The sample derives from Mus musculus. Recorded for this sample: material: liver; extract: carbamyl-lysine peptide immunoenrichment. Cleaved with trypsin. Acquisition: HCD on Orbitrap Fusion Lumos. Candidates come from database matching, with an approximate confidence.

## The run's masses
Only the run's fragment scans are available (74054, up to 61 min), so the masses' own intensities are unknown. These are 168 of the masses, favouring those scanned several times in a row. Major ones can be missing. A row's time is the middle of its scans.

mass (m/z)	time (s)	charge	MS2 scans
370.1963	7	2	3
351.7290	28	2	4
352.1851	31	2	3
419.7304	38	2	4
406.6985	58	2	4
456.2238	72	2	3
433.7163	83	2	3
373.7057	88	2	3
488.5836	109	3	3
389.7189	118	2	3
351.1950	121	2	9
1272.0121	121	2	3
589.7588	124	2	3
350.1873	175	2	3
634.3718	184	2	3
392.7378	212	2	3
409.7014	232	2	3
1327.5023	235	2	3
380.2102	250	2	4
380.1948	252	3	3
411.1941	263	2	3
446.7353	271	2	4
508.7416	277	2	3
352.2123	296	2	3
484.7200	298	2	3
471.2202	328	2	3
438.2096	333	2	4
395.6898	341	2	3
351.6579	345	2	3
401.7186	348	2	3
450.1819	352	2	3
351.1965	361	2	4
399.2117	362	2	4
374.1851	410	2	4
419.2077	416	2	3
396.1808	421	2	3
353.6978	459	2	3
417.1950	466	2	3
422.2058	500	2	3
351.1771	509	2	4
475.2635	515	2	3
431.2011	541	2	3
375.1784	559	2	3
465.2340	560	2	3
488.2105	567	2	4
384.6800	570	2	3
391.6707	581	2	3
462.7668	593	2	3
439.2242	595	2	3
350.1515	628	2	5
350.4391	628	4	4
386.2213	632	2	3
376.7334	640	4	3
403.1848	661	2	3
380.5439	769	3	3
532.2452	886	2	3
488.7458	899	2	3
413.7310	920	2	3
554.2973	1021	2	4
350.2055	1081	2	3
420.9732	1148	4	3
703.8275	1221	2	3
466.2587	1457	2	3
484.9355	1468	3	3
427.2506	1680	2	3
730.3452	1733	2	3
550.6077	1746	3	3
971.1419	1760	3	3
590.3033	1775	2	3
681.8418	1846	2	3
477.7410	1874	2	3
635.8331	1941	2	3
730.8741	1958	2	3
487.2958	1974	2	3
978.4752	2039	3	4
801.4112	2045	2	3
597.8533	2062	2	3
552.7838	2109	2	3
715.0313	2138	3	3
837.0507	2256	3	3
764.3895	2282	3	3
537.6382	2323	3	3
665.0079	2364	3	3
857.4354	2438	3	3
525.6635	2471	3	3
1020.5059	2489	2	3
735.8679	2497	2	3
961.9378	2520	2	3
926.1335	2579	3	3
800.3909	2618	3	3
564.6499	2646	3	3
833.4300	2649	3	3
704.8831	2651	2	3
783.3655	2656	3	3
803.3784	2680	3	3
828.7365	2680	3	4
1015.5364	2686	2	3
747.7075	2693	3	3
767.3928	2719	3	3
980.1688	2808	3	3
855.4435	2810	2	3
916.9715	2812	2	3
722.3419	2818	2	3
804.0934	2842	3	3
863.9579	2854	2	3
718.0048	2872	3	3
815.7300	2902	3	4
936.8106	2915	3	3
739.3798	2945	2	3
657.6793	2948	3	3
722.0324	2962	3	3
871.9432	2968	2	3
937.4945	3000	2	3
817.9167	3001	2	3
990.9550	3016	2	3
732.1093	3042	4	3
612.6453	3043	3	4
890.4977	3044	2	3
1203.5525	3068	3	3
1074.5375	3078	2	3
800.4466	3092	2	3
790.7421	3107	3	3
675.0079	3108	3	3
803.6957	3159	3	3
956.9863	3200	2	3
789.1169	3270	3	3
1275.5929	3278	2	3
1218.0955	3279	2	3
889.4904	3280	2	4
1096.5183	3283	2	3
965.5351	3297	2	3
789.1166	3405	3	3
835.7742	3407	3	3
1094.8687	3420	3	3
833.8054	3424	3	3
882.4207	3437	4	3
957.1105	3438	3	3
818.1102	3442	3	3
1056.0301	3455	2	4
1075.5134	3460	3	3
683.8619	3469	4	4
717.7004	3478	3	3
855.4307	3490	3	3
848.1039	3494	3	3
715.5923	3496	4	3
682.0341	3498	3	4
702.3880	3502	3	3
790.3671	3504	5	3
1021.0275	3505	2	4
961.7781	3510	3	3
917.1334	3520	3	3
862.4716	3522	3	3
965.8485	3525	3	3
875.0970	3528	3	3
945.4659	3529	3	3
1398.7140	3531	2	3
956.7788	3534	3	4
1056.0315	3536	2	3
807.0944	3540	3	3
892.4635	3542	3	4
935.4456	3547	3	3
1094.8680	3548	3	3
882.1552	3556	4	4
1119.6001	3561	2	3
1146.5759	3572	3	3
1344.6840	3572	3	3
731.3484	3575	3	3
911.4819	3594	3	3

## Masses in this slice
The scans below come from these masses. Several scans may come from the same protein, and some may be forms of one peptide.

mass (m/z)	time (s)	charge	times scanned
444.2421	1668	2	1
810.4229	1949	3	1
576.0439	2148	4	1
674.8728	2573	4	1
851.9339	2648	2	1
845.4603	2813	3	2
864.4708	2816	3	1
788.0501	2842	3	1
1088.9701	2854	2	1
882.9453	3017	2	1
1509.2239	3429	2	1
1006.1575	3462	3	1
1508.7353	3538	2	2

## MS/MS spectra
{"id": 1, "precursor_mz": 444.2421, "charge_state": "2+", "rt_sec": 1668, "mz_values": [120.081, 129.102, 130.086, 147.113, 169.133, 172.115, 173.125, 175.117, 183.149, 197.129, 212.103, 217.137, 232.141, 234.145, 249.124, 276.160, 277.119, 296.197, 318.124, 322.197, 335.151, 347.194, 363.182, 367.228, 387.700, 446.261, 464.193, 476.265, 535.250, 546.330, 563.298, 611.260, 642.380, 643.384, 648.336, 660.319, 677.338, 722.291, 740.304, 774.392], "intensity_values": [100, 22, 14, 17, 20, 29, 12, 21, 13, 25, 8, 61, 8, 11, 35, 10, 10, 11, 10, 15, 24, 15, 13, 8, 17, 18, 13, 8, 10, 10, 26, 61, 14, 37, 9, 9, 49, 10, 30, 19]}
Likeliest peptide: LPNSLMGR (99%)
From: 2-hydroxyacyl-CoA lyase 2 (Ilvbl, Q8BU33)
Interpreted peaks: y_6 677.34 | y_5 563.30 | y_1 175.12 | y_7 774.39 | y_7²⁺ 387.70 | a_2 183.15 | y_3 363.18 | y_6-NH3 660.32 | y_2 232.14 | y_4 476.27

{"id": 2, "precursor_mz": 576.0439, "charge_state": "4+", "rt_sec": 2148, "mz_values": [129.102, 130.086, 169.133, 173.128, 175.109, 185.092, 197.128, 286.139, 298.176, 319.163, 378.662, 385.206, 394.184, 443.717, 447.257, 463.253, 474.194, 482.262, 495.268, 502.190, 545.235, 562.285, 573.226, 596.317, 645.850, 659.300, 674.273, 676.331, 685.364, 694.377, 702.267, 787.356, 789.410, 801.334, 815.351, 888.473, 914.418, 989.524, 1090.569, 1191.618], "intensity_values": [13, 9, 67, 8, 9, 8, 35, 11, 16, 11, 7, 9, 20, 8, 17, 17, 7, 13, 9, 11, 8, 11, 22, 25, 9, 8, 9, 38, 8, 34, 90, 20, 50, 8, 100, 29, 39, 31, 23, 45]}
Likeliest peptide: GC[Carbamidomethyl]FHAEIVPVTTTVLNDKGDK (99%)
From: 3-ketoacyl-CoA thiolase B, peroxisomal (Acaa1b, Q8VCH0)
Interpreted peaks: b_7 815.35 | b_6 702.27 | internal-VP-CO 169.13 | y_7 789.41 | y_11 1191.62 | b_8 914.42 | y_6 676.33 | internal-VP 197.13 | y_13²⁺ 694.38 | y_9 989.52 | y_8 888.47 | y_11²⁺ 596.32 | y_10 1090.57 | b_5 573.23 | a_7 787.36 | y_13³⁺ 463.25 | y_4 447.26 | internal-PVT 298.18 | y_1-H2O 129.10 | y_5 562.29 | b_4 502.19 | y_3 319.16 | a_6 674.27 | y_1-NH3 130.09 | y_12²⁺ 645.85 | y_9²⁺ 495.27 | y_6-NH3 659.30 | y_13-H2O²⁺ 685.36 | a_4 474.19

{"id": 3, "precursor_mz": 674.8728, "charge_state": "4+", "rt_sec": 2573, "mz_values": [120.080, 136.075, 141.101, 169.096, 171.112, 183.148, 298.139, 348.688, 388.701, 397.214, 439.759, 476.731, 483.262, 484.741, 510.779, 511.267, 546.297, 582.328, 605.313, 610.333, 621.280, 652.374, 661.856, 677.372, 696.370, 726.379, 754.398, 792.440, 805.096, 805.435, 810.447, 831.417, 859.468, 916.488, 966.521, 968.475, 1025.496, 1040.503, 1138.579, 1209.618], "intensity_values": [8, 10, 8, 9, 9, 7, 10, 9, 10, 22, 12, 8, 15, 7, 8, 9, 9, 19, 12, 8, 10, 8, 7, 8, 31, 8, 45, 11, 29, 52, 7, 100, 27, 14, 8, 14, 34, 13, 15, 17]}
Likeliest peptide: LGIPAEK[Carbamidomethyl]VNPLGGAIALGHPLGC[Carbamidomethyl]TGAR (35%)
From: 3-ketoacyl-CoA thiolase B, peroxisomal (Acaa1b, Q8VCH0) (or a close relative), if the peptide is right
Interpreted peaks: y_8 831.42 | y_24³⁺+i 805.44 | y_16²⁺ 754.40 | y_10 1025.50 | internal-PAEK[Carbamidomethyl]VN 696.37 | y_24³⁺ 805.10 | y_18²⁺ 859.47 | internal-PAEK[Carbamidomethyl]V 582.33 | y_12 1209.62 | y_11 1138.58 | y_19²⁺ 916.49 | y_9 968.48 | y_12²⁺ 605.31 | internal-PAE 298.14 | y_6 621.28 | b_2 171.11 | internal-PA 169.10 | internal-PA-CO 141.10 | b_13²⁺ 652.37 | y_13²⁺ 661.86 | y_9²⁺ 484.74

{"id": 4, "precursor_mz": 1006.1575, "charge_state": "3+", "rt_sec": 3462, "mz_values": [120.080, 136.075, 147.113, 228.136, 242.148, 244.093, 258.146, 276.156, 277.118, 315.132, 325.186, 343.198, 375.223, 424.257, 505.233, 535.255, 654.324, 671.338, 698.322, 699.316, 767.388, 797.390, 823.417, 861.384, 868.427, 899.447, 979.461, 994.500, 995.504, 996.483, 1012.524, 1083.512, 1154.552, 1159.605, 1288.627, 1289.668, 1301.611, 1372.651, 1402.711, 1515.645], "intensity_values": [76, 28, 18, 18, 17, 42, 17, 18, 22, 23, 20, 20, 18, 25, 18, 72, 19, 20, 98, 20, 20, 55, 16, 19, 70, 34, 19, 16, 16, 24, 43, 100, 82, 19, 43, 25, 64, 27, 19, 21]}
Likeliest peptide: AGLTVNDIDIFEINEAFASQAVYC[Carbamidomethyl]VEK (99%)
From: 3-ketoacyl-CoA thiolase B, peroxisomal (Acaa1b, Q8VCH0) (or a close relative)
Interpreted peaks: y_9 1083.51 | y_5 698.32 | y_10 1154.55 | immonium F 120.08 | y_4 535.26 | y_7 868.43 | y_11 1301.61 | y_6 797.39 | b_10 1012.52 | b_12 1288.63 | internal-NE 244.09 | b_9 899.45 | immonium Y 136.08 | y_12 1372.65 | b_5-H2O 424.26 | y_8 996.48 | internal-NEA 315.13 | internal-FE 277.12 | b_7 671.34 | b_4 343.20 | b_8-NH3 767.39 | b_4-H2O 325.19 | y_8-NH3 979.46 | b_11 1159.61 | y_2 276.16 | internal-DIFE 505.23 | internal-IN 228.14 | y_3 375.22 | y_1 147.11 | y_2-H2O 258.15 | b_3 242.15 | b_10-NH3 995.50

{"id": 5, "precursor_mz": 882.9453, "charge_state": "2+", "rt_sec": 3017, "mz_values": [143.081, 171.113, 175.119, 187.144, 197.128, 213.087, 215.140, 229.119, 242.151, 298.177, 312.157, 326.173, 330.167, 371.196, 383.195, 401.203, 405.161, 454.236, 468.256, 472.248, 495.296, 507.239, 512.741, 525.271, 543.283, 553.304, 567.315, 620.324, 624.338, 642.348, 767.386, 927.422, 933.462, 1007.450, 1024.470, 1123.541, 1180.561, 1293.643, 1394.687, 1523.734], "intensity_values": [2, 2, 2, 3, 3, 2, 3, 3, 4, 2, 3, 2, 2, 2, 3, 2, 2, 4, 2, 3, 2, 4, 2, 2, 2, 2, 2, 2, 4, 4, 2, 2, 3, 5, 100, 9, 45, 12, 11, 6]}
Likeliest peptide: AAVETLGVPC[Carbamidomethyl]FLGGMSR (99%)
From: 2-hydroxyacyl-CoA lyase 2 (Ilvbl, Q8BU33)
Interpreted peaks: y_9 1024.47 | y_11 1180.56 | y_12 1293.64 | y_13 1394.69 | y_10 1123.54 | y_14 1523.73 | y_9-NH3 1007.45 | b_7-H2O 624.34 | b_3 242.15 | y_5 507.24 | b_5-H2O 454.24 | b_7 642.35 | b_5 472.25 | internal-TL-CO 187.14 | internal-VP 197.13 | internal-VE 229.12 | internal-TL 215.14 | internal-VET-H2O 312.16 | y_7 767.39 | y_1 175.12 | b_4 371.20 | internal-PC[Carbamidomethyl]F 405.16 | y_8 927.42 | y_9²⁺ 512.74 | internal-VET 330.17 | internal-AVET 401.20 | b_6-H2O 567.32 | b_2 143.08 | y_6 620.32 | internal-AV 171.11

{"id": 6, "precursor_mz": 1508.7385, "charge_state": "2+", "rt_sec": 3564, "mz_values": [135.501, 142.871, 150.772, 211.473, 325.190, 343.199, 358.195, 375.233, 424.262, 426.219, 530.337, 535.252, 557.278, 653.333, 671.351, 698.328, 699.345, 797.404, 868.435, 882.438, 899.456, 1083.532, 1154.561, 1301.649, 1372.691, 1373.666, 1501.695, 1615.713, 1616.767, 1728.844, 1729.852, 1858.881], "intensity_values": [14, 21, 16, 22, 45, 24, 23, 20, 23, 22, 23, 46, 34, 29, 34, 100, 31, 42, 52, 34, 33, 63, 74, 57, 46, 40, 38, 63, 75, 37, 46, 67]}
Same neutral mass as scan 4, at another charge, but 2 min later. Shared peaks include that scan's b_9, y_3, y_4, y_5, y_6, y_7, y_9 and y_10.
Likeliest peptide: AGLTVNDIDIFEINEAFASQAVYC[Carbamidomethyl]VEK (90%)
From: 3-ketoacyl-CoA thiolase B, peroxisomal (Acaa1b, Q8VCH0) (or a close relative)
Interpreted peaks: y_5 698.33 | y_10 1154.56 | y_14 1615.71 | y_9 1083.53 | y_11 1301.65 | y_7 868.44 | y_4 535.25 | y_15+i 1729.85 | y_12 1372.69 | b_4-H2O 325.19 | y_6 797.40 | y_13 1501.70 | y_15 1728.84 | b_9-NH3 882.44 | b_7 671.35 | b_9 899.46 | b_7-H2O 653.33 | b_4 343.20 | y_3-NH3 358.20 | b_5-H2O 424.26 | y_3 375.23

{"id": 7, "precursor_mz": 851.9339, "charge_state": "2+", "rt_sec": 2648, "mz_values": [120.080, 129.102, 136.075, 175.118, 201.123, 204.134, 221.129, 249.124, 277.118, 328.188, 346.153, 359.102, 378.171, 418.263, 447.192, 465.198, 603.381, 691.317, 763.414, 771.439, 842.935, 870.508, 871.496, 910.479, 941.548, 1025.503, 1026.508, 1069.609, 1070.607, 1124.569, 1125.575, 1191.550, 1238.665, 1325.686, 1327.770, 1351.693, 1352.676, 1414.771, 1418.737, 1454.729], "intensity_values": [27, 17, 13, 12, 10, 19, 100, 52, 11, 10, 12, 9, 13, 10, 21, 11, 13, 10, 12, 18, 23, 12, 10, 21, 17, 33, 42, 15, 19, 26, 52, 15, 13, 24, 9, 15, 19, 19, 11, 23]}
Likeliest peptide: QC[Carbamidomethyl]SSGLQ[Deamidated]AVANIAGGIR (45%) / Q[Deamidated]C[Carbamidomethyl]SSGLQAVANIAGGIR (25%) / QC[Carbamidomethyl]SSGLQAVANIAGGIR isolated at M+1 (10%)
From: 3-ketoacyl-CoA thiolase B, peroxisomal (Acaa1b, Q8VCH0) (or a close relative), if the peptide is right
Interpreted peaks under the best match: prec-H2O²⁺ 842.94 | y_11 1070.61 | y_15 1414.77 | y_8 771.44 | y_10 941.55 | y_9 870.51 | y_1 175.12 | b_3-NH3 359.10

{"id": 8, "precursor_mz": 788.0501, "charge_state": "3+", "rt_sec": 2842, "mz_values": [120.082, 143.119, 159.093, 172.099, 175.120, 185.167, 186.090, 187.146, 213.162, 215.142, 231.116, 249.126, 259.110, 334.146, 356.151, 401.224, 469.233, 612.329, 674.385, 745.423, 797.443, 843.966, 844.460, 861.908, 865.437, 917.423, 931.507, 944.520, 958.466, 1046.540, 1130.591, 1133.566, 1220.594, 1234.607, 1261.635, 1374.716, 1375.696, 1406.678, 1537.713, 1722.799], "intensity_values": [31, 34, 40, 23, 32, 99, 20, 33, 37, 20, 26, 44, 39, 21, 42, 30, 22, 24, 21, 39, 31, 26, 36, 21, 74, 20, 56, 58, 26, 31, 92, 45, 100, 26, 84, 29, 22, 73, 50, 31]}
Likeliest peptide: LVEGLQGQMWSSDWAEELRK (90%)
From: 2-hydroxyacyl-CoA lyase 2 (Ilvbl, Q8BU33)
Interpreted peaks: y_10 1220.59 | a_2 185.17 | y_11 1406.68 | y_7 931.51 | y_12 1537.71 | y_9 1133.57 | immonium W 159.09 | y_6 745.42 | b_2 213.16 | y_8 1046.54 | y_14 1722.80 | y_5 674.39 | y_14²⁺ 861.91 | y_15-NH3²⁺ 917.42 | internal-QG 186.09

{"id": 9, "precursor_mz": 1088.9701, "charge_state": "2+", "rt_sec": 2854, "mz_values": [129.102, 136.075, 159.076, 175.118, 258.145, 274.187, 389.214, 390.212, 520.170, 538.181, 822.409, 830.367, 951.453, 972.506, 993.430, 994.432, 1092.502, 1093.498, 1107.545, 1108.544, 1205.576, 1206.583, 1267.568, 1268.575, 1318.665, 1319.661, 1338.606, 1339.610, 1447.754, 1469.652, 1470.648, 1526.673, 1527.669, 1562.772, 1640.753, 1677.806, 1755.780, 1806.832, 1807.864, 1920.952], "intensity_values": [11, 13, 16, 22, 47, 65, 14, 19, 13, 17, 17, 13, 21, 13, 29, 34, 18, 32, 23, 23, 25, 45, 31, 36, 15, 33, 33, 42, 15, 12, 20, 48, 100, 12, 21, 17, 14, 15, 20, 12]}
Likeliest peptide: N[Deamidated]GSYDIGMAC[Carbamidomethyl]GVESMTLSQR (70%)
From: 3-ketoacyl-CoA thiolase B, peroxisomal (Acaa1b, Q8VCH0), if the peptide is right
Interpreted peaks: y_14 1526.67 | y_12+i 1339.61 | y_11+i 1268.58 | y_18-NH3²⁺ 994.43 | y_12 1338.61 | y_11 1267.57 | y_10+i 1108.54 | y_10 1107.55 | y_1 175.12 | y_8 951.45 | y_13+i 1470.65 | y_3 390.21 | b_5 538.18 | y_7 822.41 | immonium Y 136.08 | b_5-H2O 520.17 | y_13 1469.65

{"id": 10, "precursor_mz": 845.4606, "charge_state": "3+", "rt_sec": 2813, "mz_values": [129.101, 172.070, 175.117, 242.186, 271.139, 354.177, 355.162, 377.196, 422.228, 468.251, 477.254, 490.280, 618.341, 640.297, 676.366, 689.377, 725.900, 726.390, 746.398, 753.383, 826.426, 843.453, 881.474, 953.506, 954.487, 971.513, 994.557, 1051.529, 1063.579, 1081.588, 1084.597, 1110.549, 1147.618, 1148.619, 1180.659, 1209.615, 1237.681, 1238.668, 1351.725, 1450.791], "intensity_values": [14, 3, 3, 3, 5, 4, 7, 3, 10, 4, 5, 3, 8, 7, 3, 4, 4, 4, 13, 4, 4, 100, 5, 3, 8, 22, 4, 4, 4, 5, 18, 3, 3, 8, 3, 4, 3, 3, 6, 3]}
Likeliest peptide: LKPEQLGDISVGNVLQPGAGAIMAR (99%)
From: 3-ketoacyl-CoA thiolase B, peroxisomal (Acaa1b, Q8VCH0)
Interpreted peaks: y_9 843.45 | y_10 971.51 | y_11 1084.60 | y_8 746.40 | y_9²⁺ 422.23 | y_10-NH3 954.49 | y_6 618.34 | internal-PEQLGD 640.30 | internal-PEQ 355.16 | b_13 1351.73 | b_8 881.47 | internal-VGN 271.14 | b_10 1081.59 | b_9 994.56 | y_7 689.38 | b_10-H2O 1063.58 | internal-QPGA 354.18 | y_9-NH3 826.43 | b_14²⁺ 725.90 | y_1 175.12 | b_13²⁺ 676.37 | b_2 242.19 | b_14 1450.79 | b_11 1180.66 | b_12 1237.68 | y_4 490.28 | internal-GN 172.07 | y_3 377.20

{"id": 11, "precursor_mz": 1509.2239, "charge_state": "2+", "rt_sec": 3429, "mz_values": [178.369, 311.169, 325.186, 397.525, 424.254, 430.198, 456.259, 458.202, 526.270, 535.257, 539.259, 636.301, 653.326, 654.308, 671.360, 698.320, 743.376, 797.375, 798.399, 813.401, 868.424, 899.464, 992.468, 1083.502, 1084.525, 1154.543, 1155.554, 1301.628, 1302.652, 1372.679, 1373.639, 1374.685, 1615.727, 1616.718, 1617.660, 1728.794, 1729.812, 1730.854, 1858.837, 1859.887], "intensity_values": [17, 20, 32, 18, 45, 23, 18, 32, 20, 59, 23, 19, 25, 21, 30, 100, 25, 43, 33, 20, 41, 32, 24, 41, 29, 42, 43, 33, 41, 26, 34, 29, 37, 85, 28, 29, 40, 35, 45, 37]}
Against scan 6, this peptide measures about 0.97 Da heavier. The peaks in common include that scan's b_9, y_4, y_5, y_7, y_10, y_11 and y_12. Shifted by that mass: that scan's y_14 to 1616.72, y_15 to 1729.81.
Likeliest peptide: AGLTVNDIDIFEIN[Deamidated]EAFASQAVYC[Carbamidomethyl]VEK (75%)
From: 3-ketoacyl-CoA thiolase B, peroxisomal (Acaa1b, Q8VCH0) (or a close relative), if the peptide is right
Interpreted peaks: y_5 698.32 | y_14 1616.72 | y_4 535.26 | b_5-H2O 424.25 | y_16 1858.84 | y_6 797.38 | y_10+i 1155.55 | y_10 1154.54 | y_9 1083.50 | y_7 868.42 | y_15 1729.81 | y_11 1301.63 | b_9 899.46 | b_4-H2O 325.19 | y_12 1372.68 | b_7-H2O 653.33 | b_7-NH3 654.31

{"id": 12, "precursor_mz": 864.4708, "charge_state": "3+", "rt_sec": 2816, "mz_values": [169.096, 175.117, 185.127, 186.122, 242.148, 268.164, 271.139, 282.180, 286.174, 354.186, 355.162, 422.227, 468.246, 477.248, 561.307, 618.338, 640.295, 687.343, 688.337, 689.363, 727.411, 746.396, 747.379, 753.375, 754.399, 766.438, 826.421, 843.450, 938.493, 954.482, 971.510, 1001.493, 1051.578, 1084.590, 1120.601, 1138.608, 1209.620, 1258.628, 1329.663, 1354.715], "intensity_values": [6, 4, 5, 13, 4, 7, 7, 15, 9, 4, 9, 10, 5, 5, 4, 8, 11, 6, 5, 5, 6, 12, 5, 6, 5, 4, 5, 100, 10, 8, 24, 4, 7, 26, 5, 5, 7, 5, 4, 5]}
Relative to scan 10, this peptide measures about 57.03 Da heavier. The peaks in common include scan 10's y_1, y_6, y_7, y_8, y_9, y_9²⁺, y_10 and y_11. Shifted by that mass, divided by the ion's charge: that scan's b_8 to 938.49, b_9 to 1051.58, b_10 to 1138.61, b_14²⁺ to 754.40.
Likeliest peptide: LK[Carbamidomethyl]PEQLGDISVGNVLQPGAGAIMAR (65%) / [Carbamidomethyl]-LKPEQLGDISVGNVLQPGAGAIMAR (10%)
From: 3-ketoacyl-CoA thiolase B, peroxisomal (Acaa1b, Q8VCH0), if the peptide is right
Interpreted peaks under the best match: y_9 843.45 | y_11 1084.59 | y_10 971.51 | b_2-NH3 282.18 | y_8 746.40 | internal-PEQLGD 640.30 | y_9²⁺ 422.23 | b_8 938.49 | internal-PEQ 355.16 | y_10-NH3 954.48 | y_6 618.34 | internal-VGN 271.14 | b_9 1051.58 | y_15²⁺ 727.41 | b_10 1138.61 | y_7 689.36 | y_14 1354.72 | b_10-H2O 1120.60 | b_14²⁺ 754.40 | y_9-NH3 826.42 | internal-AI 185.13 | internal-PEQL 468.25 | internal-QL 242.15 | y_1 175.12 | y_5 561.31 | b_6 766.44

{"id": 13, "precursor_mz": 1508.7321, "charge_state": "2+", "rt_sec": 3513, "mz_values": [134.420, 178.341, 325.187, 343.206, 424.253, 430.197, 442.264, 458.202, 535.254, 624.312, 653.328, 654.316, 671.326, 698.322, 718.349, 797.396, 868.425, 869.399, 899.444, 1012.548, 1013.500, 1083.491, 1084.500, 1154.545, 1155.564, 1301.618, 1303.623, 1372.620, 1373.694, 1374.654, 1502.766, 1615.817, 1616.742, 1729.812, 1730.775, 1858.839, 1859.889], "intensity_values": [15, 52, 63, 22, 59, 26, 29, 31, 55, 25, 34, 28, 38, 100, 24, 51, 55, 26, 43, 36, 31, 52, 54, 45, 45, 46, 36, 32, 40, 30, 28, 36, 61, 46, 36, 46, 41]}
The same neutral mass as scan 4, in a different charge state. The peaks in common include that scan's b_7, b_9, y_4, y_5, y_6, y_7, y_10 and y_11.
Likeliest peptide: AGLTVNDIDIFEINEAFASQAVYC[Carbamidomethyl]VEK (90%)
From: 3-ketoacyl-CoA thiolase B, peroxisomal (Acaa1b, Q8VCH0) (or a close relative)
Interpreted peaks: y_5 698.32 | b_4-H2O 325.19 | b_5-H2O 424.25 | y_7 868.43 | y_4 535.25 | y_6 797.40 | y_11 1301.62 | y_10 1154.55 | b_9 899.44 | b_7 671.33 | b_10 1012.55 | b_7-H2O 653.33 | b_5 442.26 | b_7-NH3 654.32

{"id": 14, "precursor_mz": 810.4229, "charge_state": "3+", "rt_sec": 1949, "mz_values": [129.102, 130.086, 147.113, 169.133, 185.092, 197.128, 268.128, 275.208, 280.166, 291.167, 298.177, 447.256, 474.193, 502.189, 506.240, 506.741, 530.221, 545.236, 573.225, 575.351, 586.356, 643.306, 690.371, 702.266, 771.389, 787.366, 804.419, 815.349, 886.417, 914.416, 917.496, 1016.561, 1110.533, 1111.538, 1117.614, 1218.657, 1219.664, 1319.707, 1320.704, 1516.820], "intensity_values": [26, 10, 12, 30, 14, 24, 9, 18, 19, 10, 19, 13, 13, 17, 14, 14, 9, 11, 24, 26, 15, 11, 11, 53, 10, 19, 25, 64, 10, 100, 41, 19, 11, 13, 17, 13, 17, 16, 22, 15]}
Relative to scan 2, this peptide measures about 128.10 Da heavier. The peaks in common include that scan's b_4, b_5, b_6, b_7 and b_8. Shifted by that mass: that scan's y_3 to 447.26 (y_4 here), y_4 to 575.35 (y_5 here), y_5 to 690.37 (y_6 here), y_6 to 804.42 (y_7 here), y_7 to 917.50 (y_8 here).
Likeliest peptide: GC[Carbamidomethyl]FHAEIVPVTTTVLNDKGDKK (99%)
From: 3-ketoacyl-CoA thiolase B, peroxisomal (Acaa1b, Q8VCH0)
Interpreted peaks: b_8 914.42 | b_7 815.35 | b_6 702.27 | y_8 917.50 | internal-VP-CO 169.13 | y_5 575.35 | y_1-H2O 129.10 | y_7 804.42 | internal-VP 197.13 | b_5 573.23 | y_12+i 1320.70 | y_9 1016.56 | internal-PVT 298.18 | internal-PVT-H2O 280.17 | y_2 275.21 | y_10 1117.61 | y_11+i 1219.66 | b_4 502.19 | y_12 1319.71 | b_9²⁺+i 506.74 | b_9²⁺ 506.24 | y_11 1218.66 | y_4 447.26 | b_10+i 1111.54 | a_4 474.19 | y_1 147.11 | y_6 690.37 | b_10 1110.53 | a_8 886.42 | y_1-NH3 130.09

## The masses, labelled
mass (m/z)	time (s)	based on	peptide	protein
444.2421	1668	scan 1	LPNSLMGR	Ilvbl
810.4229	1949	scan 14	GC[Carbamidomethyl]FHAEIVPVTTTVLNDKGDKK	Acaa1b
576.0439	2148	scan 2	GC[Carbamidomethyl]FHAEIVPVTTTVLNDKGDK	Acaa1b
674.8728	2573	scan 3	LGIPAEK[Carbamidomethyl]VNPLGGAIALGHPLGC[Carbamidomethyl]TGAR (only a guess)	Acaa1b (or a close relative), if the peptide is right
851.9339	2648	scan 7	QC[Carbamidomethyl]SSGLQ[Deamidated]AVANIAGGIR (only a guess)	Acaa1b (or a close relative), if the peptide is right
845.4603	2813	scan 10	LKPEQLGDISVGNVLQPGAGAIMAR	Acaa1b
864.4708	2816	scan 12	LK[Carbamidomethyl]PEQLGDISVGNVLQPGAGAIMAR (uncertain)	Acaa1b, if the peptide is right
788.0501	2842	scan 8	LVEGLQGQMWSSDWAEELRK	Ilvbl
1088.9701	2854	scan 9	N[Deamidated]GSYDIGMAC[Carbamidomethyl]GVESMTLSQR (uncertain)	Acaa1b, if the peptide is right
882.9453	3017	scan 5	AAVETLGVPC[Carbamidomethyl]FLGGMSR	Ilvbl
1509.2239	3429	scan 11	AGLTVNDIDIFEIN[Deamidated]EAFASQAVYC[Carbamidomethyl]VEK (uncertain)	Acaa1b (or a close relative), if the peptide is right
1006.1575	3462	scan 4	AGLTVNDIDIFEINEAFASQAVYC[Carbamidomethyl]VEK	Acaa1b (or a close relative)
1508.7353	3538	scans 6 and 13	AGLTVNDIDIFEINEAFASQAVYC[Carbamidomethyl]VEK	Acaa1b (or a close relative)

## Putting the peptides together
- Scans 1, 5 and 8: 3 peptides of 2-hydroxyacyl-CoA lyase 2 (Ilvbl, Q8BU33). These scans cover residues 228-235, 306-322 and 405-424 of its 632 residues.
- Scans 2, 4, 6, 10, 13 and 14: 4 peptides of 3-ketoacyl-CoA thiolase B, peroxisomal (Acaa1b, Q8VCH0). These scans cover residues 78-102, 217-238 and 332-358 of its 424 residues. 1 of the peptides could also come from a close relative. Scans 3, 7, 9, 11 and 12 may belong here too.